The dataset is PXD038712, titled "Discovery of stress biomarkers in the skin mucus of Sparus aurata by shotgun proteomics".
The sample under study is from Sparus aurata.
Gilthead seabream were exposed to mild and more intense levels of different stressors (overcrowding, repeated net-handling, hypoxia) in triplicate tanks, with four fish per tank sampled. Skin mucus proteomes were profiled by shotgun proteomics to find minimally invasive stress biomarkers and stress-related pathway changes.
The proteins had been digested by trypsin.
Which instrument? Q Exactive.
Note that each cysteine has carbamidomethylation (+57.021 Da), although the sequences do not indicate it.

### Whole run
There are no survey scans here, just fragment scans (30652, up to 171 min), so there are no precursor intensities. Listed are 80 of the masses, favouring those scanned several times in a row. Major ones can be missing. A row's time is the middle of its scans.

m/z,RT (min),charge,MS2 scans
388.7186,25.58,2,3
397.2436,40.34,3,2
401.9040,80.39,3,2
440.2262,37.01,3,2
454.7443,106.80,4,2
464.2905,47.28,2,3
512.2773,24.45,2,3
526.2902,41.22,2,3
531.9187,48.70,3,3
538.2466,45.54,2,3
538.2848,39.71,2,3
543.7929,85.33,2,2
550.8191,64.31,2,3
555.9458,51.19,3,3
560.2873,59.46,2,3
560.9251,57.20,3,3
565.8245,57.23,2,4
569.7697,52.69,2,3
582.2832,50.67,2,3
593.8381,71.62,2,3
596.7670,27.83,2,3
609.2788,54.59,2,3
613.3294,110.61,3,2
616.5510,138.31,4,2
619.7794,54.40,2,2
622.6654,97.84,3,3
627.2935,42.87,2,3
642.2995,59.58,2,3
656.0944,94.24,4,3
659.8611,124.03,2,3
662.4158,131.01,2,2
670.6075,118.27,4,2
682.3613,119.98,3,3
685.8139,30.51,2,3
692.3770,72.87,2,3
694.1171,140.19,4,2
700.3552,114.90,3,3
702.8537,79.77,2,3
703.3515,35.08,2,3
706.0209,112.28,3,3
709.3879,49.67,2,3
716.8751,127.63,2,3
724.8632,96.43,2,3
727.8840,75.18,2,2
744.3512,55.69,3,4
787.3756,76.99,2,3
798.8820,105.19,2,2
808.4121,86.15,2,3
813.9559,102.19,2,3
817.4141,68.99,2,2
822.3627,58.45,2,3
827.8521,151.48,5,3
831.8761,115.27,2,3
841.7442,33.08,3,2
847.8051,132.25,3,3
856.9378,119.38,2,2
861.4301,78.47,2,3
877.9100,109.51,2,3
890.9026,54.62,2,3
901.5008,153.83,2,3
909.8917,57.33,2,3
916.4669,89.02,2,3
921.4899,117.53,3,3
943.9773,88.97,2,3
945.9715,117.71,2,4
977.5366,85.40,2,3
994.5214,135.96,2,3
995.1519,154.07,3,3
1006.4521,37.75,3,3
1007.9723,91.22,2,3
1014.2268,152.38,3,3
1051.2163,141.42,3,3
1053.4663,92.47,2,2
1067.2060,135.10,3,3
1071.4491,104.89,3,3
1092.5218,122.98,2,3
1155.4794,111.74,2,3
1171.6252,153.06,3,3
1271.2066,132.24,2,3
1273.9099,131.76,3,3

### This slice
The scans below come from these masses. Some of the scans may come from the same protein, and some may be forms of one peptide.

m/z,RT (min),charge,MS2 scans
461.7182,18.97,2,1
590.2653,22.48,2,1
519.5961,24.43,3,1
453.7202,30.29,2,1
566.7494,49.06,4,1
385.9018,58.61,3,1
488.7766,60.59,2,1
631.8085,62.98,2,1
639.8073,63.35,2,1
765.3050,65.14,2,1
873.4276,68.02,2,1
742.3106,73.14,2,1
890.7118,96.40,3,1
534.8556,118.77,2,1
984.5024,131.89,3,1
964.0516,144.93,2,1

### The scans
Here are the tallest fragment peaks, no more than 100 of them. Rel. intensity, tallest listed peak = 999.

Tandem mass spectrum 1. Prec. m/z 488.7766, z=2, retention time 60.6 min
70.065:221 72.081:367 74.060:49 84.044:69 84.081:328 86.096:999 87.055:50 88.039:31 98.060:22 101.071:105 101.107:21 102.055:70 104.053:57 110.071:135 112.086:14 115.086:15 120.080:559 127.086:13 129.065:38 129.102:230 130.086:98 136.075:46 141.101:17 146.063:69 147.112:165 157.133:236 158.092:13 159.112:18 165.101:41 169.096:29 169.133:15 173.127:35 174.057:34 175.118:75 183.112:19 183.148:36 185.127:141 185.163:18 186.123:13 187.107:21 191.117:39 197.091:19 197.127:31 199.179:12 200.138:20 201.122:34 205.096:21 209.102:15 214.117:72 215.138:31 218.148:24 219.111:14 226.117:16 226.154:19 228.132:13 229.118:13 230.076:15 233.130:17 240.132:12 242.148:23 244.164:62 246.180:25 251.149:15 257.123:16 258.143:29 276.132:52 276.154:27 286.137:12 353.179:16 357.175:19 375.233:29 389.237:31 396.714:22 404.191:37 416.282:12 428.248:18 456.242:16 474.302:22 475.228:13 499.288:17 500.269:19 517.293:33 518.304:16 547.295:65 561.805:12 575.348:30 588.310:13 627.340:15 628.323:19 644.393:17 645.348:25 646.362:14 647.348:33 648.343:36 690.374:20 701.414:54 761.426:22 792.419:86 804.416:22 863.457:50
Labelled peaks:
84.044  Imm-E-H2O
84.081  Imm-K-NH3
86.096  Imm-L/I
101.071  Imm-Q
101.107  Imm-K
102.055  Imm-E
120.080  Imm-F
129.102  y1-H2O
130.086  y1-NH3
147.112  y1
157.133  a2
185.127  b2
191.117  int(AF-CO)
219.111  int(AF)
242.148  int(QL)
257.123  int(QQ)
258.143  y2-H2O
276.132  int(FQ)
276.154  y2
389.237  y3
396.714  y6++
404.191  int(FQQ)
475.228  int(AFQQ)
499.288  y4-H2O
500.269  y4-NH3
517.293  y4
588.310  b5
627.340  y5-H2O
628.323  y5-NH3
645.348  y5
792.419  y6
863.457  y7
Candidate: LAFQQLEK - 99%
Source protein: B30.2/SPRY domain-containing protein (LOC115567153, A0A671VHW8)

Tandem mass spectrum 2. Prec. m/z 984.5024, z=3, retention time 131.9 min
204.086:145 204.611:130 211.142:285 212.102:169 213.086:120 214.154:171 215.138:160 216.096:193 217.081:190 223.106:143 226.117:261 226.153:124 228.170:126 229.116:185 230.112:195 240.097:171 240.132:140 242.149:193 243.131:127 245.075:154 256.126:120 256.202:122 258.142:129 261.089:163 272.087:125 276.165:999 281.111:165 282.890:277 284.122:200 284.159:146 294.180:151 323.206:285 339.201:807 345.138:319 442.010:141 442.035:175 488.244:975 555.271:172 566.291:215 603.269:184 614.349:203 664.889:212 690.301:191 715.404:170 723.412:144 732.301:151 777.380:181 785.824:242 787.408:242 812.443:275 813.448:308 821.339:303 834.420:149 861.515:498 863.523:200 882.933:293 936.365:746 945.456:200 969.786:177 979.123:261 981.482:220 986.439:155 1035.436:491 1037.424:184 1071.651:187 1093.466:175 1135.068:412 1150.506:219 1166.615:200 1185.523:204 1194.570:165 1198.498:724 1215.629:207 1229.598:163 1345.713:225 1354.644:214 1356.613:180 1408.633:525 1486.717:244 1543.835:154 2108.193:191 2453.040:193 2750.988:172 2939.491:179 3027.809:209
Labelled peaks:
217.081  b2
276.165  y2
323.206  int(PPK)
339.201  int(QPI)
345.138  b3
488.244  y4
555.271  b5
603.269  y5
690.301  y6
715.404  b13++
812.443  b15-NH3++
821.339  y7
936.365  y8
1035.436  y9
1135.068  y20++
1198.498  y10
1408.633  y12
1543.835  b14
Candidate: TDQPIQPPKPLLTNPLYVDMSDPDTR - 99%
Source protein: Protein FAM83H-like (fam83ha, A0A671XJY7)

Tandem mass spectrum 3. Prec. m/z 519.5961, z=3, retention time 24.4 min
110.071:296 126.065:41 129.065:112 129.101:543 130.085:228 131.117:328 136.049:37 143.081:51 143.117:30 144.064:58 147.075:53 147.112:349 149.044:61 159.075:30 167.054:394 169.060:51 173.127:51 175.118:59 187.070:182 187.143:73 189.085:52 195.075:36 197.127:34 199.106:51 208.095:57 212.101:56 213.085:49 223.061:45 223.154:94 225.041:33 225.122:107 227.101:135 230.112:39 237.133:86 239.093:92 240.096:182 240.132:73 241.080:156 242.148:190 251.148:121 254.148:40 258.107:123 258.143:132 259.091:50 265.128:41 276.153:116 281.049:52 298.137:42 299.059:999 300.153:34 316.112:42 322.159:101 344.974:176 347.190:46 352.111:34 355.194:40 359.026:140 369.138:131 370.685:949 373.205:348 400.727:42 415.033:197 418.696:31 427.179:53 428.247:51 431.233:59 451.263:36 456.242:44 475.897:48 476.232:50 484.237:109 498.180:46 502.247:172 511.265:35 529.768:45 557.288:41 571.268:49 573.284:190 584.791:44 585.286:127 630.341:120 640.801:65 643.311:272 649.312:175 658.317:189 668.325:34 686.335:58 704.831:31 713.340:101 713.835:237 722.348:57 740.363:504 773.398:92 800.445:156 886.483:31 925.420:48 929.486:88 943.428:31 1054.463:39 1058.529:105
Labelled peaks:
129.101  y1-H2O
130.085  y1-NH3
147.112  y1
225.122  b2-NH3
242.148  b2
258.143  y2-H2O
276.153  y2
316.112  int(EEG)
355.194  y3-H2O
373.205  y3
400.727  y7++
428.247  int(EGLK)
456.242  y8-H2O++
484.237  y4-H2O
502.247  y4
529.768  y9++
584.791  y10-H2O++
585.286  y10-NH3++
630.341  y5
649.312  y11-H2O++
658.317  y11++
713.340  y12-H2O++
713.835  y12-NH3++
722.348  y12++
800.445  y7
929.486  y8
1058.529  y9
Candidate: LQEQEEGLKEPEK - 99%
Source protein: Bifunctional coenzyme A synthase (COASY, A0A671YIP6)
Likely co-fragmented peptide: EGIPPDQQR [z=2] - y1 175.118, b2 187.070, b3 300.153, y3 431.233, y5 643.311, y6 740.363

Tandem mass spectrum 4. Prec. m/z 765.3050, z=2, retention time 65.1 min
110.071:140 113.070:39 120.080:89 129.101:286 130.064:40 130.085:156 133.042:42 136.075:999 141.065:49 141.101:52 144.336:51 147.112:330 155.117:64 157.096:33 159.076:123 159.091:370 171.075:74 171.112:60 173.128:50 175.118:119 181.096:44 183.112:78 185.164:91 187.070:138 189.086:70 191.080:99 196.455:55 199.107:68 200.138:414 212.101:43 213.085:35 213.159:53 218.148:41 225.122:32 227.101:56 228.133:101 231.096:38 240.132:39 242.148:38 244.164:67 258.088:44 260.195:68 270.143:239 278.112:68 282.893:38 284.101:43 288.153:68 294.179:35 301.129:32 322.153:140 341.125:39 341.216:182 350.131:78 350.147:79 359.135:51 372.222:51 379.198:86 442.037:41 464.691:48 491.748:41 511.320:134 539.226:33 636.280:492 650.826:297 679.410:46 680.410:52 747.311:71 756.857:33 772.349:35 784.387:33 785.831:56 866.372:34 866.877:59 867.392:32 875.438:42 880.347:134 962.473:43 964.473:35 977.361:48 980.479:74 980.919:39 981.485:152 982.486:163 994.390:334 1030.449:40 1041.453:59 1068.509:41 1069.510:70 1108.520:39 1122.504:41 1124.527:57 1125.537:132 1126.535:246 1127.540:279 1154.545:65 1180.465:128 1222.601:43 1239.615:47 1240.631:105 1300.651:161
Labelled peaks:
129.101  y1-H2O
130.085  y1-NH3
133.042  Imm-C(cam)
136.075  Imm-Y
147.112  y1
159.076  a2
159.091  Imm-W
187.070  b2
341.125  int(PCT-H2O)
350.131  b3
359.135  int(PCT)
379.198  y3
539.226  y4
636.280  y5
747.311  y6-H2O
880.347  y7
977.361  y8-NH3
994.390  y8
1180.465  y9
Candidate: GEYWNDEPCTMK - 99%
Source protein: a variant or close relative of Galactose-specific lectin nattectin-like (LOC115585363, A0A671YZV5)

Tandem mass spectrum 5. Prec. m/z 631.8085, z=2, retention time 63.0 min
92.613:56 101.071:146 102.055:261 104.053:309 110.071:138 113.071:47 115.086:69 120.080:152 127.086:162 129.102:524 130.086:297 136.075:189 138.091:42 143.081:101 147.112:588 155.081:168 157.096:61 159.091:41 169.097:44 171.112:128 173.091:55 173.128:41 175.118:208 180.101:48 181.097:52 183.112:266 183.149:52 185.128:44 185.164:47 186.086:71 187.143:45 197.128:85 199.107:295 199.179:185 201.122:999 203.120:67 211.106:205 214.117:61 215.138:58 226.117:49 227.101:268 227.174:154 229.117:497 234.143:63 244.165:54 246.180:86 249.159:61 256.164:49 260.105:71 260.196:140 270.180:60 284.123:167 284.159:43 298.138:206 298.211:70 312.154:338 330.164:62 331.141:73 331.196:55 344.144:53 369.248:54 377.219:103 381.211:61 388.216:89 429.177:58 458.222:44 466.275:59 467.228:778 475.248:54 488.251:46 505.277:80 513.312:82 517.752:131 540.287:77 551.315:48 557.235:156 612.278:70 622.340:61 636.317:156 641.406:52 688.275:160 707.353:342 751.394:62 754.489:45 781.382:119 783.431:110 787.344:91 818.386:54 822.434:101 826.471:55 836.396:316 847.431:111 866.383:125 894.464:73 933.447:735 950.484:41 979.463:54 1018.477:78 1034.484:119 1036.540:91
Labelled peaks:
101.071  Imm-Q
102.055  a1
104.053  Imm-M
129.102  y1-H2O
130.086  y1-NH3
147.112  y1
171.112  int(TP-CO)
181.097  int(TP-H2O)
199.107  int(TP)
201.122  a2
211.106  b2-H2O
227.101  int(PE)
229.117  b2
246.180  y2
260.105  int(MQ)
298.138  int(PEA)
312.154  b3-H2O
330.164  b3
331.141  int(AMQ)
377.219  y3
429.177  int(PEAM)
458.222  y8-H2O++
467.228  y8++
488.251  y4-NH3
505.277  y4
517.752  y9++
557.235  int(PEAMQ)
636.317  y5
688.275  int(PEAMQM)
707.353  y6
818.386  y7-H2O
836.396  y7
933.447  y8
Candidate: EVTPEAMQMVK - 99%
Source protein: PurE domain-containing protein (PAICS, A0A671TYT7)

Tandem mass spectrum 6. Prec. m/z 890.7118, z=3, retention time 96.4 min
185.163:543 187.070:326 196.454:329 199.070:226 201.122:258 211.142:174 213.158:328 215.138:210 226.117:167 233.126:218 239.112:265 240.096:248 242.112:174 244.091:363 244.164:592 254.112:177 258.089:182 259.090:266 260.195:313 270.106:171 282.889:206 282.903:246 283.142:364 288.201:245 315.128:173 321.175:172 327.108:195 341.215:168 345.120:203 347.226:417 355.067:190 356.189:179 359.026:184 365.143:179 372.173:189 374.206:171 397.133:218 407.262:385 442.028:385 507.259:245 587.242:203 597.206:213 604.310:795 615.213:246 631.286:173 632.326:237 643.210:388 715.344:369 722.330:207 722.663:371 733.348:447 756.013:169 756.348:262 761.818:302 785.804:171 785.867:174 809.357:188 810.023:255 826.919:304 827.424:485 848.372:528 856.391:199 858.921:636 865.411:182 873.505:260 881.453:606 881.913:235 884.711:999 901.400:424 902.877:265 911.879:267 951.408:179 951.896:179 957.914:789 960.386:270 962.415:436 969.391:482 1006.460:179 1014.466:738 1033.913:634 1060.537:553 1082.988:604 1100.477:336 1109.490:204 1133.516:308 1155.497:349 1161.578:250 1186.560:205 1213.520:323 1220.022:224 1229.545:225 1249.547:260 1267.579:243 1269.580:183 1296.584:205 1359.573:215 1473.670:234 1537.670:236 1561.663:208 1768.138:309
Labelled peaks:
260.195  y2
327.108  int(PCS-H2O)
345.120  int(PCS)
347.226  y3
507.259  y4
604.310  y5
615.213  a5
643.210  b5
715.344  y6-H2O
733.348  y6
756.013  y18+++
756.348  y18+++ M+1
761.818  b12++
809.357  y19+++
848.372  y7
884.711  precursor-H2O+++
902.877  b14-H2O++
911.879  b14++
957.914  y15++
960.386  b15-H2O++
962.415  y8
969.391  b15++
1014.466  y16++
1033.913  b16++
1082.988  y17++
1133.516  y18++
1155.497  b9-H2O
1213.520  y19++
1359.573  b11
Candidate: EDCTHINFRGEYWNDEPCSLK - 90%
Source protein: Galactose-specific lectin nattectin-like (LOC115585363, A0A671YZV5)

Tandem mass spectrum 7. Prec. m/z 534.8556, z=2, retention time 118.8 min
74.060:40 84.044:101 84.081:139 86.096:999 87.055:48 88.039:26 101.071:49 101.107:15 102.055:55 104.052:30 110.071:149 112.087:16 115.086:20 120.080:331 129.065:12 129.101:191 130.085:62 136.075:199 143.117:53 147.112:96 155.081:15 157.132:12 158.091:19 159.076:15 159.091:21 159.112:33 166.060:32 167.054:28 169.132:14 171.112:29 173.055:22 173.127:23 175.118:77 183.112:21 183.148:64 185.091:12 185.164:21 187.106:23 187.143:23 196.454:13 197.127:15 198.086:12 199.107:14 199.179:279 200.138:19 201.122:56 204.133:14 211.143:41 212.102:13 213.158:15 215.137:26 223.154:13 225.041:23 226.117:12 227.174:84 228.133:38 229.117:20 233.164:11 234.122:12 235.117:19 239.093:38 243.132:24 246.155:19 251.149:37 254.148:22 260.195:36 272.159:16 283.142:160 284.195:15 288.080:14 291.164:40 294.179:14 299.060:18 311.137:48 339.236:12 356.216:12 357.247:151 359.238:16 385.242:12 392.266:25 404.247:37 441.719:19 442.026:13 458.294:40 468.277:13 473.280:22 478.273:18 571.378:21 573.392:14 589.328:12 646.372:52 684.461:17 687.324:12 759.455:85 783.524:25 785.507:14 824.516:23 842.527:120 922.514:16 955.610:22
Labelled peaks:
74.060  Imm-T
84.081  Imm-K-NH3
86.096  Imm-L/I
101.107  Imm-K
129.101  y1-H2O
130.085  y1-NH3
147.112  y1
199.179  a2
227.174  b2
254.148  int(LGT-H2O)
260.195  y2
272.159  int(LGT)
284.195  b3
339.236  y3-H2O
357.247  y3
385.242  b4
458.294  y4
571.378  y5
684.461  y6
785.507  y7
824.516  y8-H2O
842.527  y8
955.610  y9
Candidate: LLGTLLTPLK - 99%
Source protein: Bifunctional coenzyme A synthase (COASY, A0A671YIP6)

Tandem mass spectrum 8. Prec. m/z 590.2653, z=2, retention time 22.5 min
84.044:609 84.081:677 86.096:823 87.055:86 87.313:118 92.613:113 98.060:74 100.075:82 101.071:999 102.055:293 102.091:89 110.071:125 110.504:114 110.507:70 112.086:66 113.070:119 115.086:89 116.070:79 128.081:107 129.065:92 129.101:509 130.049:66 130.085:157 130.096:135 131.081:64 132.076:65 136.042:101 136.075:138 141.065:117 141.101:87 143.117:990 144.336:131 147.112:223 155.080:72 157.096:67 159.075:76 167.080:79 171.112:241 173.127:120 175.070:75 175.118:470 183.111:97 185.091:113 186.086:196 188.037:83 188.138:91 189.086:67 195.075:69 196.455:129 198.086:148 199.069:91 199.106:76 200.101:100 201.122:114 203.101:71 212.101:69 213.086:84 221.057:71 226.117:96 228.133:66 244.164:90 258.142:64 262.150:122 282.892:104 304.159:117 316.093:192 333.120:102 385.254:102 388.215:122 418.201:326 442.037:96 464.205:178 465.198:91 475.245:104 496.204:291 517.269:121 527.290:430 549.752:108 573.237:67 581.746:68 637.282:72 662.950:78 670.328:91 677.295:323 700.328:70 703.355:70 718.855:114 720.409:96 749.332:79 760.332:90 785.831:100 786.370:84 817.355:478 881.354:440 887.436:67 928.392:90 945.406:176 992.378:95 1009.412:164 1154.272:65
Labelled peaks:
84.044  Imm-E-H2O
86.096  Imm-L/I
87.055  Imm-N
101.071  Imm-Q
102.055  Imm-E
112.086  Imm-R-NH3
143.117  a2
171.112  b2
175.118  y1
304.159  y2
333.120  int(QGM(ox))
418.201  y3
496.204  y8-H2O++
517.269  y4
581.746  precursor-NH3++
677.295  y5
760.332  y6-CH4SO
817.355  y7-CH4SO
881.354  y7
992.378  y8-NH3
1009.412  y8
Candidate: GLQGM(ox)CVNER - 99%
Source protein: peptidylprolyl isomerase (FKBP10, A0A671Y0F3)

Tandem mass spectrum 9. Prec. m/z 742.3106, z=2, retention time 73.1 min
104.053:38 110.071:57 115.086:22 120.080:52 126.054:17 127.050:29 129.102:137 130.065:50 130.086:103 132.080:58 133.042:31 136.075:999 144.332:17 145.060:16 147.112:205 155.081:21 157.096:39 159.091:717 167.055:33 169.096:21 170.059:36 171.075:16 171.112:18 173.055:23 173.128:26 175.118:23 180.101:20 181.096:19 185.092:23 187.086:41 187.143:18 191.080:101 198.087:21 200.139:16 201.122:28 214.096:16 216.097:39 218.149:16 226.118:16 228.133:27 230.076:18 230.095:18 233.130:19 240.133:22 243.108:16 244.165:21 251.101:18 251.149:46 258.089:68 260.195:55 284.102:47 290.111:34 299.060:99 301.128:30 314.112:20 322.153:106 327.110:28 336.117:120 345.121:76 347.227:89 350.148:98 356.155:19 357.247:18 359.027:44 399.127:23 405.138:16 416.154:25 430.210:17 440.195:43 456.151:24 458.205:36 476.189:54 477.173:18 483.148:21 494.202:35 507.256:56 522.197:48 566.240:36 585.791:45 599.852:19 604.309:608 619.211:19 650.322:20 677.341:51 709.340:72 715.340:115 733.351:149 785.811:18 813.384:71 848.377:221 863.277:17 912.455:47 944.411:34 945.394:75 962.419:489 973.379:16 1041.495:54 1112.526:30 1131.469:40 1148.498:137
Labelled peaks:
129.102  y1-H2O
130.086  y1-NH3
133.042  Imm-C(cam)
136.075  Imm-Y
145.060  a2
147.112  y1
159.091  Imm-W
173.055  b2
173.128  int(SL-CO)
201.122  int(SL)
230.076  int(ND)
230.095  int(PC-CO)
258.089  int(PC)
260.195  y2
301.128  int(WN)
322.153  int(YW-CO)
327.110  int(PCS-H2O)
336.117  b3
345.121  int(PCS)
347.227  y3
350.148  int(YW)
416.154  int(WND)
458.205  int(PCSL)
494.202  a4
507.256  y4
522.197  b4
566.240  y9-NH3++
604.309  y5
619.211  b5-NH3
715.340  y6-H2O
733.351  y6
848.377  y7
863.277  b7-NH3
944.411  y8-H2O
945.394  y8-NH3
962.419  y8
1131.469  y9-NH3
1148.498  y9
Candidate: GDYWNDEPCSLK - 99%
Source protein: a variant or close relative of Galactose-specific lectin nattectin-like (LOC115585363, A0A671YZV5)

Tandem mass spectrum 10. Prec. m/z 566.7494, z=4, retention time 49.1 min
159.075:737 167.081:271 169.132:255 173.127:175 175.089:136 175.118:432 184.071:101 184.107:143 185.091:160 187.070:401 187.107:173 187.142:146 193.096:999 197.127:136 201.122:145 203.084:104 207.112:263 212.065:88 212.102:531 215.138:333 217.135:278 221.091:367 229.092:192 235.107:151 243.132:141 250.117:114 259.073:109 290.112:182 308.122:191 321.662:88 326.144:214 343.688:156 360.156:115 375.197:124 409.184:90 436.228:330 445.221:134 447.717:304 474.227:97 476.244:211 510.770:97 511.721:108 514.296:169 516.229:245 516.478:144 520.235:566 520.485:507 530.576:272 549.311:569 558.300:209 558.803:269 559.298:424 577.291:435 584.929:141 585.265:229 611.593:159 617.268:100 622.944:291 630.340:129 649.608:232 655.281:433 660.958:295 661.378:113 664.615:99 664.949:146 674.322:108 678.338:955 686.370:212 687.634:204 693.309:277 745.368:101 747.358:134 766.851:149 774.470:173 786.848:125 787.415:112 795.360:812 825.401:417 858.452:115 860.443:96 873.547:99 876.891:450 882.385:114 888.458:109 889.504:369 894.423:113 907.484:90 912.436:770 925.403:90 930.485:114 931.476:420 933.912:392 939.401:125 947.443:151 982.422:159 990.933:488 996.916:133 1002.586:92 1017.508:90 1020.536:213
Labelled peaks:
159.075  a2
175.118  y1
187.070  b2
326.144  int(PNN)
343.688  y5++
436.228  y3
474.227  y7++
520.235  y17++++
520.485  y17++++ M+1
530.576  y13+++
549.311  y4
584.929  y14+++
585.265  y14+++ M+1
622.944  y15+++
660.958  y16+++
686.370  y5
693.309  y17+++
766.851  y12++
786.848  y13-NH3++
787.415  y6
795.360  y13++
876.891  y14++
925.403  y15-NH3++
933.912  y15++
947.443  y7
982.422  y16-NH3++
990.933  y16++
Candidate: GEPNNYGGQREDCTHINFR - 90%
Source protein: Galactose-specific lectin nattectin-like (LOC115585363, A0A671YZV5)

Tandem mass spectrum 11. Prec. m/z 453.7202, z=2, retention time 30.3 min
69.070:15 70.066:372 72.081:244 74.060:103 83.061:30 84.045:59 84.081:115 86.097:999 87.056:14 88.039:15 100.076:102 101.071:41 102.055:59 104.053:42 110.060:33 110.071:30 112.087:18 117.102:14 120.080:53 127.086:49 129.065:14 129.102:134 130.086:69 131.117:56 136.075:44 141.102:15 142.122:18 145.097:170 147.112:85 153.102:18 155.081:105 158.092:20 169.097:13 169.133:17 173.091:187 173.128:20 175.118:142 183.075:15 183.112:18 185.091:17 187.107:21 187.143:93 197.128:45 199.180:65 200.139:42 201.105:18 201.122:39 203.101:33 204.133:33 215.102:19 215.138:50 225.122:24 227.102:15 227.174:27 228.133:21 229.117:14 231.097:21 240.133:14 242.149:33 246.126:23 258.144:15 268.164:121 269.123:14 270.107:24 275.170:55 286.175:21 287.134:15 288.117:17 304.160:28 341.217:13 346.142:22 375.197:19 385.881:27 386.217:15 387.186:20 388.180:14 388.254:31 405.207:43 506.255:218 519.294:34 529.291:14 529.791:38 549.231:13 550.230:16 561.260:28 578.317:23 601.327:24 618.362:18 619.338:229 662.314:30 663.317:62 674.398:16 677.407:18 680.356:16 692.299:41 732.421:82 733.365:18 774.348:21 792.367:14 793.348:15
Labelled peaks:
74.060  Imm-T
84.045  Imm-E-H2O
86.097  Imm-L/I
88.039  Imm-D
102.055  Imm-E
104.053  Imm-M
112.087  Imm-R-NH3
158.092  y1-NH3
175.118  y1
187.143  a2
197.128  b2-H2O
215.138  b2
287.134  y2-NH3
304.160  y2
375.197  y3
561.260  y5
692.299  y6
793.348  y7
Candidate: LTMADAER - 99%
Source protein: a variant or close relative of Galactose-specific lectin nattectin-like (LOC115585363, A0A671YZV5)

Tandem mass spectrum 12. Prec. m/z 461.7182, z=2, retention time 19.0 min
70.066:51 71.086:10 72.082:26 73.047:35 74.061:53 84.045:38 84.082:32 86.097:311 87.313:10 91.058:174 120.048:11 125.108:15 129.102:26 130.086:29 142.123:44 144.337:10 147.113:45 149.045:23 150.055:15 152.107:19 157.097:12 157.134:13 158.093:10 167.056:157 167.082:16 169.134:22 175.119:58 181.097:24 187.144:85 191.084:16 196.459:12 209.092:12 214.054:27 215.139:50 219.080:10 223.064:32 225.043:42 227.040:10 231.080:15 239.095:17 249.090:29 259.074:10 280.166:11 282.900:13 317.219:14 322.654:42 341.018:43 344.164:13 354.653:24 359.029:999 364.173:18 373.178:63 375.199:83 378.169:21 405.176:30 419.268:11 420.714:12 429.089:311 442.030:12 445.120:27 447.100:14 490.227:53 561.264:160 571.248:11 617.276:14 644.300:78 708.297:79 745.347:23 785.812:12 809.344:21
Compared with scan 11, the neutral mass is about 16.00 Da heavier. Recurring here: scan 11's b2, y1, y3 and y5. Shifted by that mass: that scan's y6 to 708.297, y7 to 809.344.
Labelled peaks:
74.061  Imm-T
84.045  Imm-E-H2O
86.097  Imm-L/I
158.093  y1-NH3
175.119  y1
187.144  a2
215.139  b2
322.654  y6-CH4SO++
344.164  b3-H2O
354.653  y6++
373.178  y7-CH4SO++
375.199  y3
405.176  y7++
490.227  y4
561.264  y5
644.300  y6-CH4SO
708.297  y6
745.347  y7-CH4SO
809.344  y7
Candidate: LTM(ox)ADAER - 99%
Source protein: a variant or close relative of Galactose-specific lectin nattectin-like (LOC115585363, A0A671YZV5)

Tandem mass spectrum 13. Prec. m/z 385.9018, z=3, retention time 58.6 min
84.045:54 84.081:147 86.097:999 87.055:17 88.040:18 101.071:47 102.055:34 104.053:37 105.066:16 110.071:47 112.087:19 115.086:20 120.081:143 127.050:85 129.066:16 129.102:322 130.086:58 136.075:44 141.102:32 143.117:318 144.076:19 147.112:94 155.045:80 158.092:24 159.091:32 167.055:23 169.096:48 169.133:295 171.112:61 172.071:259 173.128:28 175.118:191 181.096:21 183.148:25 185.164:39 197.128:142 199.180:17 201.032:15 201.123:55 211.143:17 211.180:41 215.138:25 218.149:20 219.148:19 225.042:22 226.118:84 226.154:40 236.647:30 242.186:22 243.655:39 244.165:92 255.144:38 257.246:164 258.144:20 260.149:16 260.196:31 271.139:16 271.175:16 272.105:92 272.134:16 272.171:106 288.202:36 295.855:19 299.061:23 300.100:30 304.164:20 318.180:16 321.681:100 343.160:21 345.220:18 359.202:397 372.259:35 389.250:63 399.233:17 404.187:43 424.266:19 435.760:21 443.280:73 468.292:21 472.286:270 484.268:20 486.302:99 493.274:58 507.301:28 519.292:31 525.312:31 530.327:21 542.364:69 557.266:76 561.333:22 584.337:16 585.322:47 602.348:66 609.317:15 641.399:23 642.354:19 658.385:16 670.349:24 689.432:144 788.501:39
Labelled peaks:
84.081  Imm-K-NH3
86.097  Imm-L/I
87.055  Imm-N
120.081  Imm-F
129.102  y1-H2O
130.086  y1-NH3
144.076  a2
147.112  y1
155.045  b2-NH3
172.071  b2
226.154  y2-H2O
244.165  y2
271.139  b3
295.855  y8+++
304.164  int(VFG)
318.180  int(FGI)
345.220  y6++
372.259  y3
443.280  y8++
542.364  y5
689.432  y6
788.501  y7
Candidate: GNVPVFGIKPK - 99%
Source protein: B30.2/SPRY domain-containing protein (LOC115567153, A0A671VHW8)
Likely co-fragmented peptide: GIDRDLPTLR [z=3] - b2 171.112, y1 175.118, y2 288.202, y3 389.250, y4 486.302, b5 557.266, b6 670.349

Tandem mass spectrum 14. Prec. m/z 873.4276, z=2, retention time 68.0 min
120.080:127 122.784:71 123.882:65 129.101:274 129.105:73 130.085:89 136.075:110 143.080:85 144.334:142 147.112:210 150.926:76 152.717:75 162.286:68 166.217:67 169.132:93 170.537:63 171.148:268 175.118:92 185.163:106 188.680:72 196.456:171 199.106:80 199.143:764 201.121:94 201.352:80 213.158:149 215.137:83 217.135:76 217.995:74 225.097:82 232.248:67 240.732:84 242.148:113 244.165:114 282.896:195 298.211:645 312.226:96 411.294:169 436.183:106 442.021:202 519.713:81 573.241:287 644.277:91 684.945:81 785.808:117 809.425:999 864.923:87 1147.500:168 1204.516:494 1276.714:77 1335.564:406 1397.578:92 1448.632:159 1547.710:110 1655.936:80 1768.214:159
Labelled peaks:
129.101  y1-H2O
130.085  y1-NH3
147.112  y1
171.148  a2
185.163  int(VL-CO)
199.143  b2
213.158  int(VL)
298.211  b3
312.226  int(VVL)
411.294  b4
436.183  y3
573.241  y4
644.277  y5
1147.500  y10
1204.516  y11
1335.564  y12
1448.632  y13
1547.710  y14
Candidate: VVVLMGSTSDLAHCEK - 99%
Source protein: PurE domain-containing protein (PAICS, A0A671TYT7)

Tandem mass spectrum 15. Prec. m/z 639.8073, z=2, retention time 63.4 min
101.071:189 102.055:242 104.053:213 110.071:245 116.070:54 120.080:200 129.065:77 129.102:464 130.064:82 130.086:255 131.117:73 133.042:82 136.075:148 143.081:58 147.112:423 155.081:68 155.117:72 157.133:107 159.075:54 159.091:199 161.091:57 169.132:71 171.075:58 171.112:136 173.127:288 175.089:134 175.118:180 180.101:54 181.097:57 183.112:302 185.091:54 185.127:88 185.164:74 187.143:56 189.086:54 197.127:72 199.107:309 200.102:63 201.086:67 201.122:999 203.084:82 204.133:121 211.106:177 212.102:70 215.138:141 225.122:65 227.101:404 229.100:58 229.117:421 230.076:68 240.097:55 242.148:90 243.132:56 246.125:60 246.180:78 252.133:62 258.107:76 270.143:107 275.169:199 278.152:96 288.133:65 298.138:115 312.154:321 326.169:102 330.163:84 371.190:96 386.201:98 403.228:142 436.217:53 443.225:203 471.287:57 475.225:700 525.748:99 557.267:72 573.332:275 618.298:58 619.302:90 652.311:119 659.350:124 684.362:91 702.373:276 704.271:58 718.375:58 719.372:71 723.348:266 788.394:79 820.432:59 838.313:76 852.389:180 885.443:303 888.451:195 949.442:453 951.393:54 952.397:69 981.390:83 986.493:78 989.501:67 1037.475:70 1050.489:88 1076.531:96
Against scan 5, the neutral mass is about 16.00 Da heavier. Shared peaks include scan 5's b2, b3, y1 and y2. Moved by the same mass, divided by the ion's charge: that scan's y5 to 652.311, y6 to 723.348, y7 to 852.389, y8 to 949.442, y8++ to 475.225.
Labelled peaks:
101.071  Imm-Q
102.055  a1
104.053  Imm-M
129.102  y1-H2O
130.086  y1-NH3
147.112  y1
201.122  a2
211.106  b2-H2O
229.117  b2
246.180  y2
298.138  int(PEA)
312.154  b3-H2O
330.163  b3
443.225  y8-CH4SO++
475.225  y8++
525.748  y9++
652.311  y5
659.350  y6-CH4SO
704.271  int(PEAM(ox)QM)
723.348  y6
788.394  y7-CH4SO
852.389  y7
885.443  y8-CH4SO
949.442  y8
986.493  y9-CH4SO
1050.489  y9
Candidate: EVTPEAM(ox)QMVK - 60%; EVTPEAMQM(ox)VK - 40%
Source protein: PurE domain-containing protein (PAICS, A0A671TYT7)
Likely co-fragmented peptide: LSSTWEGIQAGK [z=2] - y2 204.133, y3 275.169, y4 403.228, y6 573.332, y7 702.373, y8 888.451, y9 989.501, y10 1076.531

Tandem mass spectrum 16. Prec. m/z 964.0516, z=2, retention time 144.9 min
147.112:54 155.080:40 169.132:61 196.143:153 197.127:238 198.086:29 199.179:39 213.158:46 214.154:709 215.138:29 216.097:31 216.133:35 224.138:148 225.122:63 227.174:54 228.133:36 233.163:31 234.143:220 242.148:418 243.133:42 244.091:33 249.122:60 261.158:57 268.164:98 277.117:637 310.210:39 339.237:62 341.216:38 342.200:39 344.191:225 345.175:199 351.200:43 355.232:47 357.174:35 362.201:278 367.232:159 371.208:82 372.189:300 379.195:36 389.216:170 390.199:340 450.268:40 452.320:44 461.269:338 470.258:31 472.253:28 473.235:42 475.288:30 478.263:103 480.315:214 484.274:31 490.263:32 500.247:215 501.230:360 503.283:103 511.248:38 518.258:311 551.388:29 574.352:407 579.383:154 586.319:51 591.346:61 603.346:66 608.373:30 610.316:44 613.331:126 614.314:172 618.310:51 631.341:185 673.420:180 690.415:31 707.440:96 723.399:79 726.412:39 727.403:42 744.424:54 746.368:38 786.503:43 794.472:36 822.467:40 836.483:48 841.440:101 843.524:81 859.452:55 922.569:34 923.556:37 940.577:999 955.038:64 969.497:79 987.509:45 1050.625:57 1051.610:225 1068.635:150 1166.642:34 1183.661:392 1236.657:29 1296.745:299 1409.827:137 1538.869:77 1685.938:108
Labelled peaks:
147.112  y1
155.080  int(PG)
198.086  int(QS-H2O)
199.179  int(LL-CO)
213.158  int(LV)
214.154  a2
215.138  int(EL-CO)
216.097  int(QS)
216.133  y2-H2O
224.138  b2-H2O
225.122  b2-NH3
227.174  int(LL)
228.133  int(VQ)
233.163  int(IF-CO)
234.143  y2
242.148  b2
243.133  int(EL)
244.091  int(DQ)
249.122  int(FE-CO)
261.158  int(IF)
268.164  int(PGL)
277.117  int(FE)
341.216  int(LVQ)
342.200  int(LLD)
344.191  y3-H2O
345.175  y3-NH3
357.174  int(LDQ)
362.201  y3
367.232  int(PGLV)
371.208  b3-H2O
372.189  b3-NH3
389.216  b3
390.199  int(IFE)
461.269  y4
470.258  int(LLDQ)
480.315  int(PGLVL)
490.263  a4
500.247  b4-H2O
501.230  b4-NH3
503.283  int(IFEL)
518.258  b4
574.352  y5
579.383  int(PGLVLV)
603.346  a5
613.331  b5-H2O
614.314  b5-NH3
631.341  b5
673.420  y6
726.412  b6-H2O
727.403  b6-NH3
744.424  b6
786.503  y7
841.440  b7-H2O
843.524  y8
859.452  b7
922.569  y9-H2O
923.556  y9-NH3
940.577  y9
955.038  precursor-H2O++
969.497  b8-H2O
987.509  b8
1050.625  y10-H2O
1051.610  y10-NH3
1068.635  y10
1166.642  y11-NH3
1183.661  y11
1236.657  b11-H2O
1296.745  y12
1409.827  y13
1538.869  y14
1685.938  y15
Candidate: QIFELLDQPGLVLVQSK - 99%
Source protein: PurE domain-containing protein (PAICS, A0A671TYT7)

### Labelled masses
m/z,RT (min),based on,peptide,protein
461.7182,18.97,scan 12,LTM(ox)ADAER,a variant or close relative of Galactose-specific lectin nattectin-like (A0A671YZV5)
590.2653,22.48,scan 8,GLQGM(ox)CVNER,FKBP10
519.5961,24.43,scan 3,LQEQEEGLKEPEK,COASY
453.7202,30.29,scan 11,LTMADAER,a variant or close relative of Galactose-specific lectin nattectin-like (A0A671YZV5)
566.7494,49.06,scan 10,GEPNNYGGQREDCTHINFR,Galactose-specific lectin nattectin-like (A0A671YZV5)
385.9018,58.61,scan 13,GNVPVFGIKPK,B30.2/SPRY domain-containing protein (A0A671VHW8)
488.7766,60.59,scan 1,LAFQQLEK,B30.2/SPRY domain-containing protein (A0A671VHW8)
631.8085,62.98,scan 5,EVTPEAMQMVK,PAICS
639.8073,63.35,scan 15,EVTPEAM(ox)QMVK (site uncertain),PAICS
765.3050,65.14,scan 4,GEYWNDEPCTMK,a variant or close relative of Galactose-specific lectin nattectin-like (A0A671YZV5)
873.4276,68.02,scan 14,VVVLMGSTSDLAHCEK,PAICS
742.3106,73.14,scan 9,GDYWNDEPCSLK,a variant or close relative of Galactose-specific lectin nattectin-like (A0A671YZV5)
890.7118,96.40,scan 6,EDCTHINFRGEYWNDEPCSLK,Galactose-specific lectin nattectin-like (A0A671YZV5)
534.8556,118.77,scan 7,LLGTLLTPLK,COASY
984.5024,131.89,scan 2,TDQPIQPPKPLLTNPLYVDMSDPDTR,fam83ha
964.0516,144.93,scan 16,QIFELLDQPGLVLVQSK,PAICS

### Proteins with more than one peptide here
- Scans 1 and 13: 2 peptides of B30.2/SPRY domain-containing protein (LOC115567153, A0A671VHW8). These scans cover residues 75-85 and 579-586 of its 1193 residues.
- Scans 3 and 7: 2 peptides of Bifunctional coenzyme A synthase (COASY, A0A671YIP6). These scans cover residues 161-173 and 330-339 of its 553 residues.
- Scans 4, 6, 9, 10, 11 and 12: 5 peptides of Galactose-specific lectin nattectin-like (LOC115585363, A0A671YZV5) or of its close relatives.
- Scans 5, 14, 15 and 16: 3 peptides of PurE domain-containing protein (PAICS, A0A671TYT7). These scans cover residues 634-650, 850-860 and 882-897 of its 1039 residues.